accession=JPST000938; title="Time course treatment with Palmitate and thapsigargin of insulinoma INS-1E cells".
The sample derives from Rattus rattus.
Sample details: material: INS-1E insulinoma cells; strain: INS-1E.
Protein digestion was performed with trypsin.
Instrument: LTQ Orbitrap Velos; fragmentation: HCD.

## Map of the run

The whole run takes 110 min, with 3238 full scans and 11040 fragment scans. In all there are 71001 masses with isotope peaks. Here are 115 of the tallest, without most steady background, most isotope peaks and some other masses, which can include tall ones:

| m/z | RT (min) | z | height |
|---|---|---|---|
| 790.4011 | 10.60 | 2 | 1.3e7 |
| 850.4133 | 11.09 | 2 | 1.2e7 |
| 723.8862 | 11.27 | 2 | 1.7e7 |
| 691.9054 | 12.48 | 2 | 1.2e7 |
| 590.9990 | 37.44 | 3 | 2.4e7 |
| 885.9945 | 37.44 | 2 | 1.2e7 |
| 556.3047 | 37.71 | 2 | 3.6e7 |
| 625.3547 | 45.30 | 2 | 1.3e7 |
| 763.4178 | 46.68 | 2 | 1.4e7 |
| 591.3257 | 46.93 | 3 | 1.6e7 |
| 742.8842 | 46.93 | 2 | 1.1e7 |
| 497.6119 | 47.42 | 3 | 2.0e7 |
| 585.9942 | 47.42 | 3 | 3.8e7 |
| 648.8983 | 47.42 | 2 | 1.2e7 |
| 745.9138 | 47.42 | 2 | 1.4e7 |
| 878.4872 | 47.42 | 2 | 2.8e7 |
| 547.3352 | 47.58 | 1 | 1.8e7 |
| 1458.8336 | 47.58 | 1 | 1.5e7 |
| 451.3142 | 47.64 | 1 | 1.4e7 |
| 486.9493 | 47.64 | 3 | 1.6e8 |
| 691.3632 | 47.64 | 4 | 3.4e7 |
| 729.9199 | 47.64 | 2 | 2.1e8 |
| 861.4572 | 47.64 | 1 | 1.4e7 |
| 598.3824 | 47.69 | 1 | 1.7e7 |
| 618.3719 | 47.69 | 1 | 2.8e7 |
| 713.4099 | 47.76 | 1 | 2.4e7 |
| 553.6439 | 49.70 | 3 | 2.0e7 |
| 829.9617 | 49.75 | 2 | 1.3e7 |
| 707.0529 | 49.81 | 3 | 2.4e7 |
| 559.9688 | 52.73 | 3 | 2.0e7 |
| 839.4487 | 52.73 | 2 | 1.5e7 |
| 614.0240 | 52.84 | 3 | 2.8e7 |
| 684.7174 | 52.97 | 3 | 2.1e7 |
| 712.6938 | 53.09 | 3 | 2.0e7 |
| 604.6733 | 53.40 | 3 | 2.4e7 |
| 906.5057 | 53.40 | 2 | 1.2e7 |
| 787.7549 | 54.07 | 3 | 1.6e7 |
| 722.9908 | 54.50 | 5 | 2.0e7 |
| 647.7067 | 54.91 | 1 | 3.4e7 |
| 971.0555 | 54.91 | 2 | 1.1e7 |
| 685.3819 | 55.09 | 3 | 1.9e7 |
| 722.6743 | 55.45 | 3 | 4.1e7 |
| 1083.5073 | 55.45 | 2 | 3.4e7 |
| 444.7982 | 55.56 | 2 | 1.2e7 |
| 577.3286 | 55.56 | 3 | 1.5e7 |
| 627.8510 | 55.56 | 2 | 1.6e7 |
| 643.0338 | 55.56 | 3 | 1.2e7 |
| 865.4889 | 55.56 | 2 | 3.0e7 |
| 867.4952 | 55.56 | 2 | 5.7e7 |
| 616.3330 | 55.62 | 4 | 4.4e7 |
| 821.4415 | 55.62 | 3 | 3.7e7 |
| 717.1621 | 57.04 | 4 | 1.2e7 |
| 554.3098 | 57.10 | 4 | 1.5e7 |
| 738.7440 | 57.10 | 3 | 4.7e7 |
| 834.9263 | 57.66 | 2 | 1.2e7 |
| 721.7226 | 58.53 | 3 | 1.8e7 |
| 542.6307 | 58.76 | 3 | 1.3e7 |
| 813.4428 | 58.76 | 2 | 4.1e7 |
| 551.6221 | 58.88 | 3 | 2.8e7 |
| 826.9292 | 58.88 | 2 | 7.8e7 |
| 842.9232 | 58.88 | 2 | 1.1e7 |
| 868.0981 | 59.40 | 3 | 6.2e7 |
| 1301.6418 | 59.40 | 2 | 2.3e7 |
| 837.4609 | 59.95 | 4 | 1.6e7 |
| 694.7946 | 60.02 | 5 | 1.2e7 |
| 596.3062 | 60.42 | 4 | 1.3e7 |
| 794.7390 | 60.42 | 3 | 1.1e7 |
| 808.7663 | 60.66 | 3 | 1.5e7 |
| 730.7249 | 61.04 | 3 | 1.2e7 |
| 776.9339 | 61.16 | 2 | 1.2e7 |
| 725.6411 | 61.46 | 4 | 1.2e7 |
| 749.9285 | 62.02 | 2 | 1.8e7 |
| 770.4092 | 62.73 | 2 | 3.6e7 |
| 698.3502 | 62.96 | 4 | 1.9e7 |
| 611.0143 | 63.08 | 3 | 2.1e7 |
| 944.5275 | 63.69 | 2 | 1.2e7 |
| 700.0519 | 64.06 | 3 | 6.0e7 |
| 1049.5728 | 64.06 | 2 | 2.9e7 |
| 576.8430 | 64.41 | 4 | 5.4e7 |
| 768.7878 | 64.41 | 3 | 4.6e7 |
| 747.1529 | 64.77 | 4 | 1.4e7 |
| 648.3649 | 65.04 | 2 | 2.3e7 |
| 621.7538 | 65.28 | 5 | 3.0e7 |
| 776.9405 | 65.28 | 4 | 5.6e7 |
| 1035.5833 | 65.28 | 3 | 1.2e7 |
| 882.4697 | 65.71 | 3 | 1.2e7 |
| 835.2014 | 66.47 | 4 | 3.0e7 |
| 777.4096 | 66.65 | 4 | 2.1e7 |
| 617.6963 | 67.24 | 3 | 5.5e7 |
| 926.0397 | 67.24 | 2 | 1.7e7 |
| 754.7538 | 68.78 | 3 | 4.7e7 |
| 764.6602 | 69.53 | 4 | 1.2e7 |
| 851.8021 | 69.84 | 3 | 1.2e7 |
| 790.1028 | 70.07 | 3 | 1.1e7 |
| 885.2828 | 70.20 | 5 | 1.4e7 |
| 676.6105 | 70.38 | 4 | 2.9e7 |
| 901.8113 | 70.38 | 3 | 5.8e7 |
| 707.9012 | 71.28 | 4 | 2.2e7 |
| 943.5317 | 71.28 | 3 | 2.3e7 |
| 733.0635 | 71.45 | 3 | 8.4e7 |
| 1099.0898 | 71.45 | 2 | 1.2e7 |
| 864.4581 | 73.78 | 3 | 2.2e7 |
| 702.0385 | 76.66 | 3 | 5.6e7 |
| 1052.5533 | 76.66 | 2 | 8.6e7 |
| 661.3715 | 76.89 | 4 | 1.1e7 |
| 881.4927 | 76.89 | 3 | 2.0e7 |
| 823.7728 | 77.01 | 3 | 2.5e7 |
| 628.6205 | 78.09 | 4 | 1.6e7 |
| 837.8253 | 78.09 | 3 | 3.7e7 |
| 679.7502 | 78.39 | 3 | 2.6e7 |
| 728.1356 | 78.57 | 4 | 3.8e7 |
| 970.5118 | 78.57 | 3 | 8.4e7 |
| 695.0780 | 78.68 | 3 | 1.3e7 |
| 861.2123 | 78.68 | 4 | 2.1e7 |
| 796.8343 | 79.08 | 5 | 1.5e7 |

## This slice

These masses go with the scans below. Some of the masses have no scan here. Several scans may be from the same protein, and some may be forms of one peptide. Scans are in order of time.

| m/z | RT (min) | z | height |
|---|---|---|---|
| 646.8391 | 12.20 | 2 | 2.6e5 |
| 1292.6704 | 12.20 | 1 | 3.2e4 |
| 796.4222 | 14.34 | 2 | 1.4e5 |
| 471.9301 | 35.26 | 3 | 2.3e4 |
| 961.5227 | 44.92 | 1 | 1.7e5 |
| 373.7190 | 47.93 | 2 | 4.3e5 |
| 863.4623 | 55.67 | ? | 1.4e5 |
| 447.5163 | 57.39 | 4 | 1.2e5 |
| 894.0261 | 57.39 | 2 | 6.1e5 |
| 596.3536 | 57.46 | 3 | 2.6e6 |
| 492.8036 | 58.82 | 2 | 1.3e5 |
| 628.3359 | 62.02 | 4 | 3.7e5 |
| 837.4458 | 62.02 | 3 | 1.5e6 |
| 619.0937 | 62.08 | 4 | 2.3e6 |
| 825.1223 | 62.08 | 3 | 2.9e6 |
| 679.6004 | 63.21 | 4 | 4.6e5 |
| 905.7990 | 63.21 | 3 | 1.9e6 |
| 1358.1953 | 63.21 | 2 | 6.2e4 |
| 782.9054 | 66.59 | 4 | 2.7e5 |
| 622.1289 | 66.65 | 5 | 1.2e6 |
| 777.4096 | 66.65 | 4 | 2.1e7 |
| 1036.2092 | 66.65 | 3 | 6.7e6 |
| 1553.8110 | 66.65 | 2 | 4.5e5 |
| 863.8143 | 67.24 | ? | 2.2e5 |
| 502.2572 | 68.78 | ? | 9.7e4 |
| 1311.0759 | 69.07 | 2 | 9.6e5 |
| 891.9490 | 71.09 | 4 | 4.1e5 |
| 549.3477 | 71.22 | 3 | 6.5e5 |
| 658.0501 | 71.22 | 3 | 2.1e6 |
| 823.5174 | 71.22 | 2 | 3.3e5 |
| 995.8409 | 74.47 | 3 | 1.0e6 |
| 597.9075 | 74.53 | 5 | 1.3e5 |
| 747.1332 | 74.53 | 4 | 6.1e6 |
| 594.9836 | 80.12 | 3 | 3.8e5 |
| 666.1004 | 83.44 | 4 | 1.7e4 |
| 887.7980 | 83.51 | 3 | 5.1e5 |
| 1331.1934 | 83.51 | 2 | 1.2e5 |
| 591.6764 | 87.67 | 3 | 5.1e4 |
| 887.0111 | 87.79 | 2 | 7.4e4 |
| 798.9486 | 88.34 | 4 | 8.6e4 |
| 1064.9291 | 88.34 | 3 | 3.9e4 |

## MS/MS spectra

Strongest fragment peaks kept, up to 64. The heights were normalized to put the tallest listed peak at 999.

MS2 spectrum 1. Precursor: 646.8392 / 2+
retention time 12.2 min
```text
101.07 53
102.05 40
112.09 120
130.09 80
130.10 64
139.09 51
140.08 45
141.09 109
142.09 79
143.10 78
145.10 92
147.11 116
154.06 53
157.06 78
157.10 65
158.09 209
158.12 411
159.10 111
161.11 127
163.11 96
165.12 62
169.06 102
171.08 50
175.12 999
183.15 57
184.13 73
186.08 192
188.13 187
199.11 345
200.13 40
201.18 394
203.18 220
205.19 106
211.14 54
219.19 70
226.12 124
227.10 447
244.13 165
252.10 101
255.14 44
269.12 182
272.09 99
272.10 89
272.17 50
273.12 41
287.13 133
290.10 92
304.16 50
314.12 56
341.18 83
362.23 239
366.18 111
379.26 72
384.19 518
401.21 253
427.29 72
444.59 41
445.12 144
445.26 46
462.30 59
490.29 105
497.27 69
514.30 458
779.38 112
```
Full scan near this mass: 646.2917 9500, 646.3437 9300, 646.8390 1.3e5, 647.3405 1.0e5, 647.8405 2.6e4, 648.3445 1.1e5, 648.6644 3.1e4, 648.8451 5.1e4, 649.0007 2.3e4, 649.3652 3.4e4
Candidate: (+304.21)-GQSSDLPER
P(correct): 99%
Runners-up: none
From: Actin related protein 8 (Actr8, A0ABK0LPE7, Rattus norvegicus)
Peak assignments:
mz,ion
101.07,immonium Q
102.05,immonium E
112.09,immonium R-NH3
158.09,y1-NH3+
175.12,y1+
272.09,internal-SSD-H2O
287.13,y2-NH3+
290.10,internal-SSD
304.16,y2+
362.23,b1+
384.19,y3-NH3+
401.21,y3+
462.30,a2+
490.29,b2+
497.27,y4-NH3+
514.30,y4+
779.38,b5+

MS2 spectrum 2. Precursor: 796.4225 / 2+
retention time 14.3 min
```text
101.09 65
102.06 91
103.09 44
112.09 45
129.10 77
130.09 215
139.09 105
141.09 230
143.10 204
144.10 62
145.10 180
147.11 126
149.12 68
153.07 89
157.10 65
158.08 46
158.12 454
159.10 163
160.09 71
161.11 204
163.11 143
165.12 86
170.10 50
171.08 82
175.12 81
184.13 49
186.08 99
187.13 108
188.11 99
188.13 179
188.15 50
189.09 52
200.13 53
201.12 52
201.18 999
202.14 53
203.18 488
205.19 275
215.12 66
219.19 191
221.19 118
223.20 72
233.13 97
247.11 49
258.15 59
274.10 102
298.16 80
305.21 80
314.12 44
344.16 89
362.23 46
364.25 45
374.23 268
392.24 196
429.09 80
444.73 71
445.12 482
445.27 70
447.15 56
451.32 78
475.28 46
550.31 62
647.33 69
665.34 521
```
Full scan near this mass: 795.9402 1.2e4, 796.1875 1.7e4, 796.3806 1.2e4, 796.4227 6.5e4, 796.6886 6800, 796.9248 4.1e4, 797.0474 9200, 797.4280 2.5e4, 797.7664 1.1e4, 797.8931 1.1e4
Candidate: (+304.21)-STGDISM(+15.99)EK(+304.21)
P(correct): 90%
Runners-up: none
From: Serine/threonine-protein kinase N1 (Pkn1, Q63433, Rattus norvegicus)
Peak assignments:
mz,ion
102.06,immonium E
305.21,whole tag
364.25,a1+
392.24,b1+
451.32,y1+
475.28,b2-H2O+
550.31,b3+
647.33,b4-H2O+
665.34,b4+

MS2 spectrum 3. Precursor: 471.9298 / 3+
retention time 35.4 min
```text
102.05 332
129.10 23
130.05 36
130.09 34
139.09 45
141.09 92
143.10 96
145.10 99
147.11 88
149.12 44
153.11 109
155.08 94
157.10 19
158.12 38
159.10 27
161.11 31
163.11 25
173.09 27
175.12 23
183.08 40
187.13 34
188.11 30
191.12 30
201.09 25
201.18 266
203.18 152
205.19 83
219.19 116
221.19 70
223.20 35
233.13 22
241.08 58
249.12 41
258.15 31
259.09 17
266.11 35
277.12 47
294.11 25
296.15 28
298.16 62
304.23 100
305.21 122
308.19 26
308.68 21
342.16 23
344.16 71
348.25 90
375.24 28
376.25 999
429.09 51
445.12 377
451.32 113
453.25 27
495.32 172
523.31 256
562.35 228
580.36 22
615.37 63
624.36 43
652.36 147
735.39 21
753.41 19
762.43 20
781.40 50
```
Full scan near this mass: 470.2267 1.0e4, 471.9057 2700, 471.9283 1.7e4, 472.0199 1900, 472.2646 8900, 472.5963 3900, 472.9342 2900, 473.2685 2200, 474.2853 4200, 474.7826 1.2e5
Candidate: unknown

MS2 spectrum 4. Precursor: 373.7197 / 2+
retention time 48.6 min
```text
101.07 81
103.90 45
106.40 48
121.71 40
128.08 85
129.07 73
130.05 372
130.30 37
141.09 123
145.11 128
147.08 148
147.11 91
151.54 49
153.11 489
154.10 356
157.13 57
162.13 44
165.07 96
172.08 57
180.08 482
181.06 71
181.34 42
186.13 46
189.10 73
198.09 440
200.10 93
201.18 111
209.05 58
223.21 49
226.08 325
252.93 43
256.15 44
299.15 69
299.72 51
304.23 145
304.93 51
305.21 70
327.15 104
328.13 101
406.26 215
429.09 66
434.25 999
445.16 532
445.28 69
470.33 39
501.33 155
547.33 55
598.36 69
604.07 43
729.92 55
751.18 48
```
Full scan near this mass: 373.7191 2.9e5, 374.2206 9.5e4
Candidate: unidentified

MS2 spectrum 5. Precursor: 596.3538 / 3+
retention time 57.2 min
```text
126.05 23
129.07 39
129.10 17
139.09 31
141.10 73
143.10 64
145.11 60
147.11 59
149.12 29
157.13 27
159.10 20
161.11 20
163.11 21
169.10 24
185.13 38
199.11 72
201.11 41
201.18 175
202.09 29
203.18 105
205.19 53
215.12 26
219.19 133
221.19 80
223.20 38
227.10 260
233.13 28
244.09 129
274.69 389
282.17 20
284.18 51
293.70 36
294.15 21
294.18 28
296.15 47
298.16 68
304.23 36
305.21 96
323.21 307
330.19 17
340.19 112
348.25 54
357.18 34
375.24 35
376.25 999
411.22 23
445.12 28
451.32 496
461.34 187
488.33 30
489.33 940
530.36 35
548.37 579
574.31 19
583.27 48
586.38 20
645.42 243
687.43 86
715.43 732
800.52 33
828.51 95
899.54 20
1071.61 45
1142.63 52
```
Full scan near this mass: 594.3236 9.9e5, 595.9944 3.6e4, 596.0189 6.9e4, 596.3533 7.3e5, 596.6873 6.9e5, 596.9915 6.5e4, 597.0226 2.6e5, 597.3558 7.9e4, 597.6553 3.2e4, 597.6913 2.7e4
Candidate: (+304.21)-ALPELAGDAPPK(+304.21)
P(correct): 99%
Runners-up: none
From: Vacuolar protein sorting 37C (Yeast) (Predicted) (Vps37c, M0R461, Rattus norvegicus)
Peak assignments:
mz,ion
129.07,internal-AG
141.10,internal-AP-CO
157.13,internal-LA-CO
169.10,internal-AP
185.13,internal-LA
199.11,internal-PE-CO
227.10,internal-PE
244.09,internal-AGD
274.69,y2++
305.21,whole tag
323.21,y3++
340.19,internal-LPE
348.25,a1+
357.18,internal-LAGD
376.25,b1+
411.22,internal-PELA
451.32,y1+
461.34,a2+
489.33,b2+
530.36,y2-H2O+
548.37,y2+
583.27,internal-PELAGD
586.38,b3+
645.42,y3+
687.43,a4+
715.43,b4+
800.52,a5+
828.51,b5+
899.54,b6+
1142.63,b9+

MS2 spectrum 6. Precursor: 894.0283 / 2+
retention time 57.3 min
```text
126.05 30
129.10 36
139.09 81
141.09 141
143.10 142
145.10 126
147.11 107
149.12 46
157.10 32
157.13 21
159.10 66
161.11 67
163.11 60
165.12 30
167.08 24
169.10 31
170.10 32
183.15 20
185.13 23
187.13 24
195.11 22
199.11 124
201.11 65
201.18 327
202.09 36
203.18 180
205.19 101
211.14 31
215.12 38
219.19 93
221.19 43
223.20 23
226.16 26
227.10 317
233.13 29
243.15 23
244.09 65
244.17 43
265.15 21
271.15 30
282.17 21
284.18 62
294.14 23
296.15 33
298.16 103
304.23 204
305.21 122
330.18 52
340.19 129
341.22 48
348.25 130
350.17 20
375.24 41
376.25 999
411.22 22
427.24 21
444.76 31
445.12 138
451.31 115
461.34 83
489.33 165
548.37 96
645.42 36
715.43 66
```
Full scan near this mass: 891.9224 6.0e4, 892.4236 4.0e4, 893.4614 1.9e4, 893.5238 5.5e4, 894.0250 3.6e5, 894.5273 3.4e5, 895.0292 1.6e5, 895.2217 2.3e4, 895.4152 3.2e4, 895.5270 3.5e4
The same neutral mass as scan 5, at another charge and at about the same time. The peaks in common include scan 5's b1+, b2+, b4+, y1+, y2+ and y3+.
Candidate: (+304.21)-ALPELAGDAPPK(+304.21)
P(correct): 99%
Runners-up: none
From: Vacuolar protein sorting 37C (Yeast) (Predicted) (Vps37c, M0R461, Rattus norvegicus)
Peak assignments:
mz,ion
244.09,internal-AGD
305.21,whole tag
340.19,internal-LPE
348.25,a1+
376.25,b1+
411.22,internal-PELA
444.76,y6++
451.31,y1+
461.34,a2+
489.33,b2+
548.37,y2+
645.42,y3+
715.43,b4+

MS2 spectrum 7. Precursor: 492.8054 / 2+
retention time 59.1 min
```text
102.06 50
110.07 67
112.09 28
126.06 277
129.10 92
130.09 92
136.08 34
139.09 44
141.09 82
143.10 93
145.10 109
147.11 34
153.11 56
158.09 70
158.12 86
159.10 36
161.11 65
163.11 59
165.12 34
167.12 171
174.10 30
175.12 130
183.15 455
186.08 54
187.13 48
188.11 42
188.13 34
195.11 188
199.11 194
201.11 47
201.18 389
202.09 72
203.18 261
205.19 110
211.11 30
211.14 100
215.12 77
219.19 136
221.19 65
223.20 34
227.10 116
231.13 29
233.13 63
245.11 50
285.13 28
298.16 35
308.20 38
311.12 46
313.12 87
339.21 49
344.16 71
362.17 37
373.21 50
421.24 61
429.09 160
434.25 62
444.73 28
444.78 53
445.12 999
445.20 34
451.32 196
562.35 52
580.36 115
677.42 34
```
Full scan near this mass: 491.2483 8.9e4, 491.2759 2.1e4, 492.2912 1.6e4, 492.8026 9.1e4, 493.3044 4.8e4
Candidate: unidentified

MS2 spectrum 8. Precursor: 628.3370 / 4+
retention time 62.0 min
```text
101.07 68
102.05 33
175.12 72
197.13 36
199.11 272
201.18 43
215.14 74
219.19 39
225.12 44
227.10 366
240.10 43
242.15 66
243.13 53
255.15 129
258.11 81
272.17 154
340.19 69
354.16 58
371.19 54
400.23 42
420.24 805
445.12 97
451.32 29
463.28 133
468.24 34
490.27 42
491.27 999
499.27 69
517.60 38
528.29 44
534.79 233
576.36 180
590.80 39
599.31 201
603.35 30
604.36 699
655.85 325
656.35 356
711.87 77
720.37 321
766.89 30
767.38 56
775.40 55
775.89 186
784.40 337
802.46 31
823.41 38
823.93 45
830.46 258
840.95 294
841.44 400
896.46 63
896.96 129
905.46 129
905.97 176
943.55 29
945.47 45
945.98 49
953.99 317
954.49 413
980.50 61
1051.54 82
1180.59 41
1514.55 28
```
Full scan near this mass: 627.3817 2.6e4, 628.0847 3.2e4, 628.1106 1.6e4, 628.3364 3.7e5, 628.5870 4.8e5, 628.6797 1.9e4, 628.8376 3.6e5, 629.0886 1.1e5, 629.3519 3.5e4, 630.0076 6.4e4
Candidate: (+304.21)-DALPELQELEAGRQQQQPR
P(correct): 99%
Runners-up: none
From: Similar to C21orf70 protein (Slx9, F7F4R7, Rattus norvegicus)
Peak assignments:
mz,ion
101.07,immonium Q
102.05,immonium E
175.12,y1+
199.11,internal-PE-CO
215.14,internal-EL-CO
225.12,internal-EL-H2O
227.10,internal-PE
240.10,internal-QE-H2O
242.15,internal-LQ
243.13,internal-EL
255.15,y2-NH3+
258.11,internal-QE
272.17,y2+
340.19,internal-LPE
371.19,internal-ELQ
400.23,y3+
420.24,b1+
463.28,a2+
468.24,internal-PELQ
491.27,b2+
499.27,y8++
528.29,y4+
534.79,y9++
576.36,a3+
590.80,y10-NH3++
599.31,y10++
604.36,b3+
655.85,y11++
656.35,y5+
711.87,y12-NH3++
720.37,y12++
767.38,y6-NH3+
775.40,y13-H2O++
775.89,y13-NH3++
784.40,y6+
802.46,a5+
830.46,b5+
840.95,y14++
841.44,y14++ M+1
896.46,y15-H2O++
896.96,y15-NH3++
905.46,y15++
905.97,y15++ M+1
943.55,b6+
945.47,y16-NH3++
945.98,y16-NH3++ M+1
953.99,y16++
954.49,y16++ M+1
980.50,y8-NH3+
1051.54,y9-NH3+
1180.59,y10-NH3+

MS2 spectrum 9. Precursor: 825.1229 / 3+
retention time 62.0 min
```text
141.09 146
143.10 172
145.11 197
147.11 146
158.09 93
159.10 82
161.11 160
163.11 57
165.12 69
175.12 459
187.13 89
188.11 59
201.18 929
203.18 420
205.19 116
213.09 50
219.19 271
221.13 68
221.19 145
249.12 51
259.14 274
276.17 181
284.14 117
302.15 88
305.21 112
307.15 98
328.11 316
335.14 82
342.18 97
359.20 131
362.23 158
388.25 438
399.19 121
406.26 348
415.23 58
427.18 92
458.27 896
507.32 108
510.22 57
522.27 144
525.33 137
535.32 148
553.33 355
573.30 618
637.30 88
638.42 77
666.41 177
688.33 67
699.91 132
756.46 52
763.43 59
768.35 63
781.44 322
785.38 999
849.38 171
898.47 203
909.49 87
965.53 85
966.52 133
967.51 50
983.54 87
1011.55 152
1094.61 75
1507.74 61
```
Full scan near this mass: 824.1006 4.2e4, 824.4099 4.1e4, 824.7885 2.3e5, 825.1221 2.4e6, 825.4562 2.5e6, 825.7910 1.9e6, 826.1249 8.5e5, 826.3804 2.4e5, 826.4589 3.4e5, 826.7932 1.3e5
Candidate: (+304.21)-TFIDQGK(+304.21)LIPDDVM(+15.99)TR
P(correct): 99%
Runners-up: none
From: GTP:AMP phosphotransferase AK3, mitochondrial (Ak3, A0A8I6G902, Rattus norvegicus)
Peak assignments:
mz,ion
158.09,y1-NH3+
175.12,y1+
259.14,y2-NH3+
276.17,y2+
305.21,whole tag
328.11,internal-PDD
359.20,y3-CH4SO+
406.26,b1+
427.18,internal-PDDV
458.27,y4-CH4SO+
522.27,y4+
525.33,a2+
535.32,b2-H2O+
553.33,b2+
573.30,y5-CH4SO+
637.30,y5+
638.42,a3+
666.41,b3+
688.33,y6-CH4SO+
699.91,b7++
756.46,b8++
763.43,b4-H2O+
781.44,b4+
785.38,y7-CH4SO+
849.38,y7+
898.47,y8-CH4SO+
909.49,b5+
966.52,b6+
1011.55,y9-CH4SO+

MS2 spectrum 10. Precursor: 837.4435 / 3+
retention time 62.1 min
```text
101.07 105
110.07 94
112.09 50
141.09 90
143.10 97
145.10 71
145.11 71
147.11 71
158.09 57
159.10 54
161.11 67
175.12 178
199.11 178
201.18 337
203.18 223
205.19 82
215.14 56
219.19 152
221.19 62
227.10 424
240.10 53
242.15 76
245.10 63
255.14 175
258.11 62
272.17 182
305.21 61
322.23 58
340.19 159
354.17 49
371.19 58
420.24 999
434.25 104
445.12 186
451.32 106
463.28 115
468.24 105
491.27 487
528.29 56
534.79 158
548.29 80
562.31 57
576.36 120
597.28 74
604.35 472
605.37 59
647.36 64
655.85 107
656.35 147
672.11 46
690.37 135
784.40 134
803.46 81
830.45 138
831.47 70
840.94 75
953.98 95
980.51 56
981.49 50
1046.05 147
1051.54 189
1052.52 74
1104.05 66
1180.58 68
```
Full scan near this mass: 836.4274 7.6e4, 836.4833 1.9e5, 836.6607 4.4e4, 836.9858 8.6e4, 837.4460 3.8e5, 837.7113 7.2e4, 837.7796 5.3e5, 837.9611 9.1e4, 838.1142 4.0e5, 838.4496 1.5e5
Same neutral mass as scan 8, at another charge and at about the same time. Recurring here: scan 8's y2+, y4+, y5+, y6+, y9++, y11++, y14++ and y16++.
Candidate: (+304.21)-DALPELQELEAGRQQQQPR
P(correct): 99%
Runners-up: none
From: Similar to C21orf70 protein (Slx9, F7F4R7, Rattus norvegicus)
Peak assignments:
mz,ion
101.07,immonium Q
112.09,immonium R-NH3
158.09,y1-NH3+
175.12,y1+
199.11,internal-PE-CO
227.10,internal-PE
240.10,internal-QE-H2O
242.15,internal-LQ
255.14,y2-NH3+
258.11,internal-QE
272.17,y2+
305.21,whole tag
340.19,internal-LPE
371.19,internal-ELQ
420.24,b1+
463.28,a2+
468.24,internal-PELQ
491.27,b2+
528.29,y4+
534.79,y9++
576.36,a3+
597.28,internal-PELQE
604.35,b3+
605.37,b3+ M+1
655.85,y11++
656.35,y5+
784.40,y6+
830.45,b5+
840.94,y14++
953.98,y16++
980.51,y8-NH3+
1046.05,y18++
1051.54,y9-NH3+
1180.58,y10-NH3+

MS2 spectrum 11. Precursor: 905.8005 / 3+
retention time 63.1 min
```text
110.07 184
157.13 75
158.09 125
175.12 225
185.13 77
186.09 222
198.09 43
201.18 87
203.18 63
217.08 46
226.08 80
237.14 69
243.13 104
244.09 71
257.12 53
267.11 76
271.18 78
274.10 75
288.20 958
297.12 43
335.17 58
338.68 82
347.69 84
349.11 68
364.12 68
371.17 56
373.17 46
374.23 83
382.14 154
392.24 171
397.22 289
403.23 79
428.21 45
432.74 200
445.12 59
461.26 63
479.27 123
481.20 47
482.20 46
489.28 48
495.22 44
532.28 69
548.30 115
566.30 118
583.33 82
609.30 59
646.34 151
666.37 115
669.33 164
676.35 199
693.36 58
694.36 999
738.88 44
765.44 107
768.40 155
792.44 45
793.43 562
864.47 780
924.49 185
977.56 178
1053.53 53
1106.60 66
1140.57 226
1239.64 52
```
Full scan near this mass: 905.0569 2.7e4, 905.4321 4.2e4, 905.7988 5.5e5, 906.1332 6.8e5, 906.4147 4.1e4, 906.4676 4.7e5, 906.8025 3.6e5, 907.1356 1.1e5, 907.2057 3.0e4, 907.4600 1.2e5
Candidate: (+304.21)-SSSQVALENANAVSEGVVHEDLR
P(correct): 99%
Runners-up: none
From: Nucleolar protein 56 (Nop56, F7FCF9, Rattus norvegicus)
Peak assignments:
mz,ion
110.07,immonium H
157.13,internal-AL-CO
158.09,y1-NH3+
175.12,y1+
185.13,internal-AL
186.09,internal-NA
217.08,internal-SE
226.08,internal-EN-H2O
237.14,internal-VH
243.13,internal-LE
244.09,internal-EN
257.12,internal-ANA
267.11,internal-HE
271.18,y2-NH3+
274.10,internal-SEG
288.20,y2+
335.17,y5++
364.12,internal-HED-H2O
371.17,internal-NANA
373.17,internal-VSEG
382.14,internal-HED
392.24,b1+
403.23,y3+
428.21,internal-ALEN
461.26,b2-H2O+
479.27,b2+
481.20,internal-VHED
495.22,internal-HEDL
532.28,y4+
548.30,b3-H2O+
566.30,b3+
666.37,a4+
669.33,y5+
676.35,b4-H2O+
694.36,b4+
765.44,a5+
768.40,y6+
793.43,b5+
864.47,b6+
924.49,y8+
977.56,b7+
1053.53,y9+
1106.60,b8+
1140.57,y10+
1239.64,y11+

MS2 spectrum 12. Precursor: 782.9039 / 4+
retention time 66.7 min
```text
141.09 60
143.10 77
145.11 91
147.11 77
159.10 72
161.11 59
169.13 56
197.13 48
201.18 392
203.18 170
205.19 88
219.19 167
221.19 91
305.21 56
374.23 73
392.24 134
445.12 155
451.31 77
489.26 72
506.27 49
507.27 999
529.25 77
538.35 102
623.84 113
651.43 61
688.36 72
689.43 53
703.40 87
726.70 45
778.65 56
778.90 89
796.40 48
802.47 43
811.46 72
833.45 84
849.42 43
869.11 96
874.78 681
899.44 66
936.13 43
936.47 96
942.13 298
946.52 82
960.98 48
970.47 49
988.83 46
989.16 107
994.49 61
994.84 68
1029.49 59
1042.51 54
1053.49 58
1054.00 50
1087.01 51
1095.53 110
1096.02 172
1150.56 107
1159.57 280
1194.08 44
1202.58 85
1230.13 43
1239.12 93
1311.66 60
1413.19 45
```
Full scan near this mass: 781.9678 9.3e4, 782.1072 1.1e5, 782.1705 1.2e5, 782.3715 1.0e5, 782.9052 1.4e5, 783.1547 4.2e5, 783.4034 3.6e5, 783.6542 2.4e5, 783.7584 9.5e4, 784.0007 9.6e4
Candidate: none found

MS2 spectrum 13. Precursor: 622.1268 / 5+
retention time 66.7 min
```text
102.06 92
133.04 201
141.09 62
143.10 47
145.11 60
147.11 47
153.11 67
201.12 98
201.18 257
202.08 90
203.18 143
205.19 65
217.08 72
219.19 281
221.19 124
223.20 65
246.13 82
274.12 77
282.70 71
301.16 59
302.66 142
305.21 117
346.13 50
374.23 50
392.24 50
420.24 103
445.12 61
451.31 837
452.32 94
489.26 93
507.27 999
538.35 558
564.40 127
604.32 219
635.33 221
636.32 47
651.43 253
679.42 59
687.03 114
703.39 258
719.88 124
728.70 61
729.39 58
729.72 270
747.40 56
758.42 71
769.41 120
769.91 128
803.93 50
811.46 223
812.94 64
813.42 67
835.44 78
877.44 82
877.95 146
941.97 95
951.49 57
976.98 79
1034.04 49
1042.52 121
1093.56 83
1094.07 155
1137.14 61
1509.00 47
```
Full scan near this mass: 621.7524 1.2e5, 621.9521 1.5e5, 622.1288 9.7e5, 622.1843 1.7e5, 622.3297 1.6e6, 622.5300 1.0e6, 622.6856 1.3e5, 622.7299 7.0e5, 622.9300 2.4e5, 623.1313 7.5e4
Candidate: (+304.21)-SDPVVSYRETVSEESNVLC(+57.02)LSK(+304.21)
P(correct): 99%
Runners-up: none
From: Elongation factor 2 (Eef2, P05197, Rattus norvegicus)
Peak assignments:
mz,ion
102.06,immonium E
133.04,immonium C(cam)
201.12,internal-TV
202.08,internal-SN
217.08,internal-SE
246.13,internal-LC(+57.02)-CO
274.12,internal-LC(+57.02)
301.16,internal-SNV
305.21,whole tag
346.13,internal-SEE
392.24,b1+
451.31,y1+
452.32,y1+ M+1
489.26,b2-H2O+
507.27,b2+
538.35,y2+
604.32,b3+
651.43,y3+
703.39,b4+
719.88,b10++
769.41,b11++
769.91,b11++ M+1
803.93,b12-H2O++
811.46,y4+
812.94,b12++
877.44,b13++
877.95,b13++ M+1
941.97,b14++
976.98,b15-NH3++
1042.52,b16++

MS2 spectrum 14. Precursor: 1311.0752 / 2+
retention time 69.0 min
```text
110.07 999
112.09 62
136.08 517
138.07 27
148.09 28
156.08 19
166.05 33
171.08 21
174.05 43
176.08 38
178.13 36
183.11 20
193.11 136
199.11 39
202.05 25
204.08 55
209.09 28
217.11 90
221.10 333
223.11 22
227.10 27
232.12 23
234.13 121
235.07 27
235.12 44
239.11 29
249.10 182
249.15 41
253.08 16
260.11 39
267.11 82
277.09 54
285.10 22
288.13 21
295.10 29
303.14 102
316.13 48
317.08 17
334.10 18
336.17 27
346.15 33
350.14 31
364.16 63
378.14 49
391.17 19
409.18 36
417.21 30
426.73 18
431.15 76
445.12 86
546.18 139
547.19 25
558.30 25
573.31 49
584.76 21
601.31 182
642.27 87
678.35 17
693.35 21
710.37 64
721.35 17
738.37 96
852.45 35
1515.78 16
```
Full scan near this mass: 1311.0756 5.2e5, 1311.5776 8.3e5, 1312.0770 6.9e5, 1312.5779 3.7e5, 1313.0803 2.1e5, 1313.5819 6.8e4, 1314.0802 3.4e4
Candidate: unassigned

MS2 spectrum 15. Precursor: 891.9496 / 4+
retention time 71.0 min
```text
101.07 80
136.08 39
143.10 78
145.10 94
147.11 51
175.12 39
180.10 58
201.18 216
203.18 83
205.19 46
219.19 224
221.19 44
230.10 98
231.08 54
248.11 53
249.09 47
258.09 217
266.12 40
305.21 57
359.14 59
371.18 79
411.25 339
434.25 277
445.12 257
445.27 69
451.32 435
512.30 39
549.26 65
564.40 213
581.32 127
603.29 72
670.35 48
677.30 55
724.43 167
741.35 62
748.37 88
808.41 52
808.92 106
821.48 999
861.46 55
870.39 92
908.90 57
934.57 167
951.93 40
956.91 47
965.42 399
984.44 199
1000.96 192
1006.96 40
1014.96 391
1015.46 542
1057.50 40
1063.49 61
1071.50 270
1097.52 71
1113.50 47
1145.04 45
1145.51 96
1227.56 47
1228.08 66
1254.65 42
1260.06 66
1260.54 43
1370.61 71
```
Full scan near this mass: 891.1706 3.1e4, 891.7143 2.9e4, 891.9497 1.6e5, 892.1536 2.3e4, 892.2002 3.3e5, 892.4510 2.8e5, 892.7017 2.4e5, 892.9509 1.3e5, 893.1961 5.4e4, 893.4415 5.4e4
Candidate: (+304.21)-EFC(+57.02)ENLSADC(+57.02)RENVIM(+15.99)TQILPC(+57.02)IK(+304.21)
P(correct): 99%
Runners-up: none
From: Protein phosphatase 2 scaffold subunit A alpha (Ppp2r1a, A0ABK0M661, Rattus norvegicus)
Peak assignments:
mz,ion
101.07,immonium Q
231.08,internal-M(+15.99)T-H2O
249.09,internal-M(+15.99)T
258.09,internal-PC(+57.02)
305.21,whole tag
371.18,internal-LPC(+57.02)
411.25,y4++
434.25,b1+
451.32,y1+
564.40,y2+
581.32,b2+
724.43,y3+
741.35,b3+
821.48,y4+
870.39,b4+
934.57,y5+
956.91,b13-NH3++
965.42,b13++
984.44,b5+
1014.96,b14++
1015.46,b14++ M+1
1071.50,b15++
1097.52,b6+
1370.61,b9+

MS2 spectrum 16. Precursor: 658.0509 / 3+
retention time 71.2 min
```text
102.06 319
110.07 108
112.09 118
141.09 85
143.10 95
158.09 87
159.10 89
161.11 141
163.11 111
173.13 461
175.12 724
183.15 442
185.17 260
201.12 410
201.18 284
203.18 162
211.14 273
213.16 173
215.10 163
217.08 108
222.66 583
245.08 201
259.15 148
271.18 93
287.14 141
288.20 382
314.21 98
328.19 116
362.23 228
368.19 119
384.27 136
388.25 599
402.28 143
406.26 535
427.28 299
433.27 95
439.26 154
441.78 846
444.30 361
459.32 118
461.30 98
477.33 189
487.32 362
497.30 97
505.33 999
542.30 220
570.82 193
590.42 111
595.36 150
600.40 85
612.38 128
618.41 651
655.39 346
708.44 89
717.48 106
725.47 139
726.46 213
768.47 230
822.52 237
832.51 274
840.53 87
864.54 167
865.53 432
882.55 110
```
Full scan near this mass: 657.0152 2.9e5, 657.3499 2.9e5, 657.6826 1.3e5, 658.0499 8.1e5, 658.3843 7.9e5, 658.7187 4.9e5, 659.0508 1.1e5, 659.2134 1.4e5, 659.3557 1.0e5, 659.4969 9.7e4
Candidate: (+304.21)-TVLVDEEPLLDRLR
P(correct): 99%
Runners-up: none
From: Diacylglycerol kinase theta (Dgkq, D3ZEY4, Rattus norvegicus)
Peak assignments:
mz,ion
102.06,immonium E
112.09,immonium R-NH3
158.09,y1-NH3+
175.12,y1+
183.15,internal-PL-CO
185.17,internal-VL-CO
211.14,internal-PL
213.16,internal-VL
215.10,internal-VD
217.08,internal-DE-CO
222.66,y3++
245.08,internal-DE
271.18,y2-NH3+
288.20,y2+
328.19,internal-LVD
406.26,b1+
427.28,y3-NH3+
433.27,y7-NH3++
439.26,internal-PLLD
441.78,y7++
444.30,y3+
477.33,a2+
487.32,b2-H2O+
497.30,y8-H2O++
505.33,b2+
542.30,y4-NH3+
570.82,y9++
590.42,a3+
595.36,internal-PLLDR
600.40,b3-H2O+
618.41,b3+
655.39,y5-NH3+
708.44,internal-PLLDRL
717.48,b4+
768.47,y6-NH3+
832.51,b5+
864.54,y7-H2O+
865.53,y7-NH3+
882.55,y7+

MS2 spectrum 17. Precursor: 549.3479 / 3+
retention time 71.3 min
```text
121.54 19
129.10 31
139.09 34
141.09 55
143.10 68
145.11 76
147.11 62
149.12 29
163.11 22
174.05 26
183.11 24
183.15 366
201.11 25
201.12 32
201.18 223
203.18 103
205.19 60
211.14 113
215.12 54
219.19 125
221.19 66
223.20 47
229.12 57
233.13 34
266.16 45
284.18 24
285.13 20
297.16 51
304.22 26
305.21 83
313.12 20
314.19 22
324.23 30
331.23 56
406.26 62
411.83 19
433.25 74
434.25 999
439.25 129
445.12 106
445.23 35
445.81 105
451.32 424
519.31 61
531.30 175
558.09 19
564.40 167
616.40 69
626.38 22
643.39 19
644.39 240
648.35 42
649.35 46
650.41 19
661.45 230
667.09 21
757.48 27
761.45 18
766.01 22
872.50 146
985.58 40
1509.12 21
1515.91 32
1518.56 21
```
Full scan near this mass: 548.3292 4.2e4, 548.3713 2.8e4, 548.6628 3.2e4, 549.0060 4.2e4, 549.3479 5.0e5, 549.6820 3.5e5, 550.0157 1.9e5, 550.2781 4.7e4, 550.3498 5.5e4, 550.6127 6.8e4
Candidate: (+304.21)-EPILDLPLK(+304.21)
P(correct): 99%
Runners-up: none
From: Type II inositol 1,4,5-trisphosphate 5-phosphatase (Inpp5b, D4A2N2, Rattus norvegicus)
Peak assignments:
mz,ion
183.15,internal-PI-CO
201.12,internal-LD-CO
211.14,internal-PI
229.12,internal-LD
305.21,whole tag
324.23,internal-PIL
331.23,y3++
406.26,a1+
434.25,b1+
439.25,internal-PILD
451.32,y1+
531.30,b2+
564.40,y2+
616.40,a3+
626.38,b3-H2O+
644.39,b3+
661.45,y3+
872.50,b5+
985.58,b6+

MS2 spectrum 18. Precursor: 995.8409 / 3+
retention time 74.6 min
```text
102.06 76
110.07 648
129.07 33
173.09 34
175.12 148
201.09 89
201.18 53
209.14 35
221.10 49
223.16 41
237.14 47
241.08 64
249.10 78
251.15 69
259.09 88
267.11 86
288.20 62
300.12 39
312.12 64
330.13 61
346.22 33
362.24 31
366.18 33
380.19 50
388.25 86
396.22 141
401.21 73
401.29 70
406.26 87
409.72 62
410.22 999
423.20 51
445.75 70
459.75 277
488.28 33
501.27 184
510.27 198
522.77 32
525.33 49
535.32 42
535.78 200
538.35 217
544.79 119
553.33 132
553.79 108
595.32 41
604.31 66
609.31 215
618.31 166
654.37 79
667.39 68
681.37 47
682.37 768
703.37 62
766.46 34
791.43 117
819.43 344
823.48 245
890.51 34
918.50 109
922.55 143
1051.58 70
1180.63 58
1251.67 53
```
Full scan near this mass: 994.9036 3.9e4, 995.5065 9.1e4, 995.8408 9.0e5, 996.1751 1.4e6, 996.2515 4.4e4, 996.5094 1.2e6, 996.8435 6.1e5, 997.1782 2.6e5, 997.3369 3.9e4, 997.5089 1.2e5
Candidate: (+304.21)-TFEHVTSEIGAEEAEEVGVEHLLR
P(correct): 99%
Runners-up: none
From: Proteasome 26S subunit, non-ATPase 7 (Psmd7, D4AEH3, Rattus norvegicus)
Peak assignments:
mz,ion
102.06,immonium E
110.07,immonium H
129.07,internal-GA
173.09,internal-AE-CO
175.12,y1+
201.09,internal-AE
209.14,internal-HV-CO
223.16,internal-HL-CO
237.14,internal-HV
241.08,internal-EE-H2O
249.10,internal-EH-H2O
251.15,internal-HL
259.09,internal-EE
267.11,internal-EH
288.20,y2+
312.12,internal-AEE-H2O
330.13,internal-AEE
366.18,internal-EHV
380.19,internal-EHL
401.21,b4-H2O++
401.29,y3+
406.26,b1+
410.22,b4++
423.20,internal-GVEH
459.75,b5++
501.27,b6-H2O++
510.27,b6++
525.33,a2+
535.32,b2-H2O+
538.35,y4+
544.79,b7-H2O++
553.33,b2+
553.79,b7++
609.31,b8-H2O++
618.31,b8++
654.37,a3+
667.39,y5+
682.37,b3+
703.37,b10++
766.46,y6+
791.43,a4+
819.43,b4+
823.48,y7+
890.51,a5+
918.50,b5+
922.55,y8+
1051.58,y9+
1180.63,y10+
1251.67,y11+

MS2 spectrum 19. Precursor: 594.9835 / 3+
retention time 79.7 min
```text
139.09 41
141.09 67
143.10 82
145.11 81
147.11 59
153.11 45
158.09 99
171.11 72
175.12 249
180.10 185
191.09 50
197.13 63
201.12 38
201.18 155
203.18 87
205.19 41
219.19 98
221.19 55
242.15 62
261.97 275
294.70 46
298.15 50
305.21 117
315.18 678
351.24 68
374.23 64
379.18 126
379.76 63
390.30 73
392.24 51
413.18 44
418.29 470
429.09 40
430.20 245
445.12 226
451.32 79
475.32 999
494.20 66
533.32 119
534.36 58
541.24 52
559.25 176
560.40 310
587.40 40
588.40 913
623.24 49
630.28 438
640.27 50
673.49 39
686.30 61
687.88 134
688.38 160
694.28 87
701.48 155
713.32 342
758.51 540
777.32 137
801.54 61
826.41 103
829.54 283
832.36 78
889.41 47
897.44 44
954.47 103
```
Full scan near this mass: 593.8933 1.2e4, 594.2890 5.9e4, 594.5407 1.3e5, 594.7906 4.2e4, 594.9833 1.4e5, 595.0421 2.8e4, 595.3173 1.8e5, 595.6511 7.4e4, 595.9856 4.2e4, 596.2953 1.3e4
Candidate: (+304.21)-LGLLGALM(+15.99)AEDGM(+15.99)R
P(correct): 99%
Runners-up: none
From: SUMO specific peptidase 3 (Senp3, A0A8I6AGU4, Rattus norvegicus)
Peak assignments:
mz,ion
158.09,y1-NH3+
171.11,internal-GL
175.12,y1+
242.15,internal-LGA
305.21,whole tag
315.18,y3-CH4SO+
379.18,y3+
390.30,a1+
418.29,b1+
430.20,y4-CH4SO+
475.32,b2+
494.20,y4+
559.25,y5-CH4SO+
560.40,a3+
588.40,b3+
623.24,y5+
630.28,y6-CH4SO+
673.49,a4+
694.28,y6+
701.48,b4+
758.51,b5+
777.32,y7-CH4SO+
801.54,a6+
829.54,b6+

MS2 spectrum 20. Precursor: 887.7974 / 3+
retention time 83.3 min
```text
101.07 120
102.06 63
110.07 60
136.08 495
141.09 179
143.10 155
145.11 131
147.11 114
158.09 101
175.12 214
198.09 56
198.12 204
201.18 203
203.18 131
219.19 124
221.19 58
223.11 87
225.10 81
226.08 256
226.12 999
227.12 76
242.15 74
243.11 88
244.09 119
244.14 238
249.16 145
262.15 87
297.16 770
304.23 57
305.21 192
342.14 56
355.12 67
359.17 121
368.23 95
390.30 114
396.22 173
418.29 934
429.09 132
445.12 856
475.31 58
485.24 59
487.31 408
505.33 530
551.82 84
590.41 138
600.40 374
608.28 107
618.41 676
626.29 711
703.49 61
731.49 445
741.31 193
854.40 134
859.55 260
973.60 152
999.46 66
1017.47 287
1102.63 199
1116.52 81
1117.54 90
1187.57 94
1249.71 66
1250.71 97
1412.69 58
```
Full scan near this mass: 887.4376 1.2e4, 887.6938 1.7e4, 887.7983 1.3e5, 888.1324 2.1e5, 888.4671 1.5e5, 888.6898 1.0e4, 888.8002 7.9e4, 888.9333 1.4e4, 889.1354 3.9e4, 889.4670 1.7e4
Candidate: (+304.21)-ISLLQNEFPQAVYIDSYNSR
P(correct): 99%
Runners-up: none
From: NADH dehydrogenase [ubiquinone] 1 alpha subcomplex assembly factor 3 (Ndufaf3, O08776, Rattus norvegicus)
Peak assignments:
mz,ion
101.07,immonium Q
102.06,immonium E
136.08,immonium Y
158.09,y1-NH3+
175.12,y1+
198.12,internal-PQ-CO
226.08,internal-NE-H2O
226.12,internal-PQ
227.12,internal-PQ M+1
242.15,internal-LQ
243.11,internal-QN
244.09,internal-NE
244.14,y2-H2O+
262.15,y2+
297.16,internal-PQA
305.21,whole tag
359.17,y3-NH3+
390.30,a1+
396.22,internal-PQAV
418.29,b1+
485.24,internal-LQNE
487.31,b2-H2O+
505.33,b2+
590.41,a3+
600.40,b3-H2O+
608.28,y5-H2O+
618.41,b3+
626.29,y5+
731.49,b4+
741.31,y6+
854.40,y7+
859.55,b5+
973.60,b6+
999.46,y8-H2O+
1017.47,y8+
1102.63,b7+
1116.52,y9+
1117.54,y9+ M+1
1187.57,y10+
1249.71,b8+
1250.71,b8+ M+1
1412.69,y12+

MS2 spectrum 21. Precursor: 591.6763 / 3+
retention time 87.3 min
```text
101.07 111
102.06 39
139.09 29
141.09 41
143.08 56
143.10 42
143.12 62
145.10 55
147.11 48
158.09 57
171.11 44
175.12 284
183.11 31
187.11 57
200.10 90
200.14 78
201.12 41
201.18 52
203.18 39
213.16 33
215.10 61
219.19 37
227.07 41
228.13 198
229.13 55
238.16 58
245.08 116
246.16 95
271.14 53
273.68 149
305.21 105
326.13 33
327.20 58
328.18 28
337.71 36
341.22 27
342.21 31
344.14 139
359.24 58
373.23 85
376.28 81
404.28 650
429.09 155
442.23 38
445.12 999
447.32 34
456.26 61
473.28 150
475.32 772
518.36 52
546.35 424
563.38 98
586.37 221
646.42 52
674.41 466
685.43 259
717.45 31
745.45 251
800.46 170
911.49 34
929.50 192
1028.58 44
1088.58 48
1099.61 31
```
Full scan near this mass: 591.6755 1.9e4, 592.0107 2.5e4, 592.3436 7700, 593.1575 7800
Candidate: (+304.21)-VAAQAVEDVLNIAR
P(correct): 99%
Runners-up: none
From: NAD kinase 2, mitochondrial (Nadk2, Q1HCL7, Rattus norvegicus)
Peak assignments:
mz,ion
101.07,immonium Q
102.06,immonium E
143.08,internal-AA
143.12,internal-AV-CO
158.09,y1-NH3+
171.11,internal-AV
175.12,y1+
187.11,internal-DV-CO
200.10,internal-AQ
200.14,internal-LN-CO
213.16,internal-VL
215.10,internal-DV
227.07,internal-ED-H2O
228.13,internal-LN
229.13,y2-NH3+
245.08,internal-ED
246.16,y2+
271.14,internal-AAQ
305.21,whole tag
326.13,internal-VED-H2O
327.20,internal-VLN
328.18,internal-DVL
341.22,internal-LNI
342.21,y3-NH3+
344.14,internal-VED
359.24,y3+
376.28,a1+
404.28,b1+
442.23,internal-DVLN
447.32,a2+
456.26,y4-NH3+
473.28,y4+
475.32,b2+
518.36,a3+
546.35,b3+
586.37,y5+
646.42,a4+
674.41,b4+
685.43,y6+
717.45,a5+
745.45,b5+
800.46,y7+
911.49,y8-H2O+
929.50,y8+
1028.58,y9+
1088.58,b8+
1099.61,y10+

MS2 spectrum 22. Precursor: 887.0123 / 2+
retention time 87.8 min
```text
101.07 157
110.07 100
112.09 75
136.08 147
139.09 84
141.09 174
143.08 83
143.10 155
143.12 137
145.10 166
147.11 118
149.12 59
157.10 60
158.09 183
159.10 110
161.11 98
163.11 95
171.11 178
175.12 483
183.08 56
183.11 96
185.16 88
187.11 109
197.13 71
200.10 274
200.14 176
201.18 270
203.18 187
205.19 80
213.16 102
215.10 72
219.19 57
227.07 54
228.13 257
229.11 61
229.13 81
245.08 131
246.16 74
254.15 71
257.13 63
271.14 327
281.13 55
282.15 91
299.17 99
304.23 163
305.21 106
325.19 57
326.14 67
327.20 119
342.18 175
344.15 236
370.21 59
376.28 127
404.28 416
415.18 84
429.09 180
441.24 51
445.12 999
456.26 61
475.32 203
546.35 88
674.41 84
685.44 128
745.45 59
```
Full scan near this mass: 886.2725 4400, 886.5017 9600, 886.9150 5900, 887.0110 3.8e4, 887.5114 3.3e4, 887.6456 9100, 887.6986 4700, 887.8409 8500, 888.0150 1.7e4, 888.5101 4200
The same neutral mass as scan 21, at another charge and at about the same time. The peaks in common include scan 21's b1+, b2+, b3+, b4+, b5+, y1+, y2+ and y6+.
Candidate: (+304.21)-VAAQAVEDVLNIAR
P(correct): 99%
Runners-up: none
From: NAD kinase 2, mitochondrial (Nadk2, Q1HCL7, Rattus norvegicus)
Peak assignments:
mz,ion
101.07,immonium Q
112.09,immonium R-NH3
158.09,y1-NH3+
175.12,y1+
229.13,y2-NH3+
246.16,y2+
271.14,internal-AAQ
299.17,internal-QAV
305.21,whole tag
326.14,internal-VED-H2O
327.20,internal-VLN
342.18,internal-AAQA
344.15,internal-VED
370.21,internal-AQAV
376.28,a1+
404.28,b1+
415.18,internal-AVED
456.26,y4-NH3+
475.32,b2+
546.35,b3+
674.41,b4+
685.44,y6+
745.45,b5+

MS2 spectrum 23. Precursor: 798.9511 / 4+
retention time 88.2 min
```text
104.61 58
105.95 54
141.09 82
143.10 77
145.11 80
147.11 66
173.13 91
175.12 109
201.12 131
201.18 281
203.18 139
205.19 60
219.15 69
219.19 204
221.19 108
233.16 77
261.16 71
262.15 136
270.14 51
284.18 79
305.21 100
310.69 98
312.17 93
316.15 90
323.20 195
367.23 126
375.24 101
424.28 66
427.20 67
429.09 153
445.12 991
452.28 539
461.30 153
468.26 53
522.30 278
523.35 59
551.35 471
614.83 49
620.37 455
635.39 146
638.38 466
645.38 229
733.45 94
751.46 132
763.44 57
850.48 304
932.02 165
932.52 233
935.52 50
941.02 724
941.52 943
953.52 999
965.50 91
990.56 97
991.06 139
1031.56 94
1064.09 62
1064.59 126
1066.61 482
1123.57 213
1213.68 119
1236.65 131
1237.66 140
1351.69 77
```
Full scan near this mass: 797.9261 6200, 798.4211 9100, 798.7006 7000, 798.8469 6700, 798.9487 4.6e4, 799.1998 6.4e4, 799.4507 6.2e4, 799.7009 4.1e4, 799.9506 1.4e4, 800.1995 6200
Candidate: (+304.21)-FVSISDLFVPK(+304.21)DLGTDSQIFISR
P(correct): 99%
Runners-up: none
From: Rab GDP dissociation inhibitor beta (Gdi2, P50399, Rattus norvegicus)
Peak assignments:
mz,ion
173.13,internal-SI-CO
175.12,y1+
201.12,internal-SI
233.16,internal-LF-CO
261.16,internal-LF
262.15,y2+
305.21,whole tag
316.15,internal-ISD
375.24,y3+
424.28,a1+
452.28,b1+
522.30,y4+
523.35,a2+
551.35,b2+
620.37,b3-H2O+
635.39,y5+
638.38,b3+
645.38,internal-PK(+304.21)D
733.45,b4-H2O+
751.46,b4+
763.44,y6+
850.48,y7+
932.02,y14-H2O++
932.52,y14-NH3++
935.52,b6-H2O+
941.02,y14++
941.52,y14++ M+1
953.52,b6+
965.50,y8+
990.56,y15++
991.06,y15++ M+1
1066.61,b7+
1123.57,y10+
1213.68,b8+
1236.65,y11+
1237.66,y11+ M+1
1351.69,y12+

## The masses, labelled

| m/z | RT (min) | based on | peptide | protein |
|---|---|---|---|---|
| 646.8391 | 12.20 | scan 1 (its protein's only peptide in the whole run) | (+304.21)-GQSSDLPER | Actr8 (rests on one peptide) |
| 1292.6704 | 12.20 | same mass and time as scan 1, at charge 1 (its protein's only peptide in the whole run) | (+304.21)-GQSSDLPER | Actr8 (rests on one peptide) |
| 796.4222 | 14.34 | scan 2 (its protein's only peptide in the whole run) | (+304.21)-STGDISM(+15.99)EK(+304.21) | Pkn1 (rests on one peptide) |
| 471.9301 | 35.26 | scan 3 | no label | - |
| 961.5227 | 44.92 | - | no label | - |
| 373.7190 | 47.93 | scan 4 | no label | - |
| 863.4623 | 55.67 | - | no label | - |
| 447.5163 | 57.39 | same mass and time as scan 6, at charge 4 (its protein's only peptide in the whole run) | (+304.21)-ALPELAGDAPPK(+304.21) | Vps37c (rests on one peptide) |
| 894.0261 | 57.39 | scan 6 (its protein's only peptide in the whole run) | (+304.21)-ALPELAGDAPPK(+304.21) | Vps37c (rests on one peptide) |
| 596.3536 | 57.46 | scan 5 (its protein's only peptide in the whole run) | (+304.21)-ALPELAGDAPPK(+304.21) | Vps37c (rests on one peptide) |
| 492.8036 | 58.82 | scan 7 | no label | - |
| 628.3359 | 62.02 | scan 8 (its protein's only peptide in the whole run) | (+304.21)-DALPELQELEAGRQQQQPR | Slx9 (rests on one peptide) |
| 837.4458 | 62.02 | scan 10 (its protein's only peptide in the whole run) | (+304.21)-DALPELQELEAGRQQQQPR | Slx9 (rests on one peptide) |
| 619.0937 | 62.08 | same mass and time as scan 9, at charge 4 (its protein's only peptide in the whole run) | (+304.21)-TFIDQGK(+304.21)LIPDDVM(+15.99)TR | Ak3 (rests on one peptide) |
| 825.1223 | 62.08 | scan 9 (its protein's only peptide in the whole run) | (+304.21)-TFIDQGK(+304.21)LIPDDVM(+15.99)TR | Ak3 (rests on one peptide) |
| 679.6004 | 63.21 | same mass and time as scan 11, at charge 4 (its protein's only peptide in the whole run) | (+304.21)-SSSQVALENANAVSEGVVHEDLR | Nop56 (rests on one peptide) |
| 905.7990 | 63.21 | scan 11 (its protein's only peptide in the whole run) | (+304.21)-SSSQVALENANAVSEGVVHEDLR | Nop56 (rests on one peptide) |
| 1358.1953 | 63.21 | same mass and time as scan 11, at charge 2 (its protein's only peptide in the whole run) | (+304.21)-SSSQVALENANAVSEGVVHEDLR | Nop56 (rests on one peptide) |
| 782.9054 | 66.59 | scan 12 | no label | - |
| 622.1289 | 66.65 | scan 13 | (+304.21)-SDPVVSYRETVSEESNVLC(+57.02)LSK(+304.21) | Eef2 |
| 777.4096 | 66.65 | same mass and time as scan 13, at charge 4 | (+304.21)-SDPVVSYRETVSEESNVLC(+57.02)LSK(+304.21) | Eef2 |
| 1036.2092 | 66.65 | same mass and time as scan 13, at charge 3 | (+304.21)-SDPVVSYRETVSEESNVLC(+57.02)LSK(+304.21) | Eef2 |
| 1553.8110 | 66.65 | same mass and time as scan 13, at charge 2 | (+304.21)-SDPVVSYRETVSEESNVLC(+57.02)LSK(+304.21) | Eef2 |
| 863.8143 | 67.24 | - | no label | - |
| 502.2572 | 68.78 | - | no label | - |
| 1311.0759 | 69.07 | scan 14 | no label | - |
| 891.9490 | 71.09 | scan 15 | (+304.21)-EFC(+57.02)ENLSADC(+57.02)RENVIM(+15.99)TQILPC(+57.02)IK(+304.21) | Ppp2r1a |
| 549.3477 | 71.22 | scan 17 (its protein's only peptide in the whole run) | (+304.21)-EPILDLPLK(+304.21) | Inpp5b (rests on one peptide) |
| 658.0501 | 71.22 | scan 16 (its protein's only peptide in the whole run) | (+304.21)-TVLVDEEPLLDRLR | Dgkq (rests on one peptide) |
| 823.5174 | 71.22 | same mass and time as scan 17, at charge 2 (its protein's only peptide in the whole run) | (+304.21)-EPILDLPLK(+304.21) | Inpp5b (rests on one peptide) |
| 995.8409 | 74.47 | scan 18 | (+304.21)-TFEHVTSEIGAEEAEEVGVEHLLR | Psmd7 |
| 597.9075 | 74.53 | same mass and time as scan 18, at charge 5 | (+304.21)-TFEHVTSEIGAEEAEEVGVEHLLR | Psmd7 |
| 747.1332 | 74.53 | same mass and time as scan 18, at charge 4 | (+304.21)-TFEHVTSEIGAEEAEEVGVEHLLR | Psmd7 |
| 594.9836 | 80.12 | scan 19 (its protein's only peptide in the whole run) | (+304.21)-LGLLGALM(+15.99)AEDGM(+15.99)R | Senp3 (rests on one peptide) |
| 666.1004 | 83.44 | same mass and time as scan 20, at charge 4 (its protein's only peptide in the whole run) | (+304.21)-ISLLQNEFPQAVYIDSYNSR | Ndufaf3 (rests on one peptide) |
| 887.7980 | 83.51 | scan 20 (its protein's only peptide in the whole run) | (+304.21)-ISLLQNEFPQAVYIDSYNSR | Ndufaf3 (rests on one peptide) |
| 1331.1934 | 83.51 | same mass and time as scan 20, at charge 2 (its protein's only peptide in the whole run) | (+304.21)-ISLLQNEFPQAVYIDSYNSR | Ndufaf3 (rests on one peptide) |
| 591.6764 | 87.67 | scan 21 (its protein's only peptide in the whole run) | (+304.21)-VAAQAVEDVLNIAR | Nadk2 (rests on one peptide) |
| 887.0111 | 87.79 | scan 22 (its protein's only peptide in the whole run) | (+304.21)-VAAQAVEDVLNIAR | Nadk2 (rests on one peptide) |
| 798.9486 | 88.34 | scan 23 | (+304.21)-FVSISDLFVPK(+304.21)DLGTDSQIFISR | Gdi2 |
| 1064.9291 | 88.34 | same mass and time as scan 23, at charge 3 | (+304.21)-FVSISDLFVPK(+304.21)DLGTDSQIFISR | Gdi2 |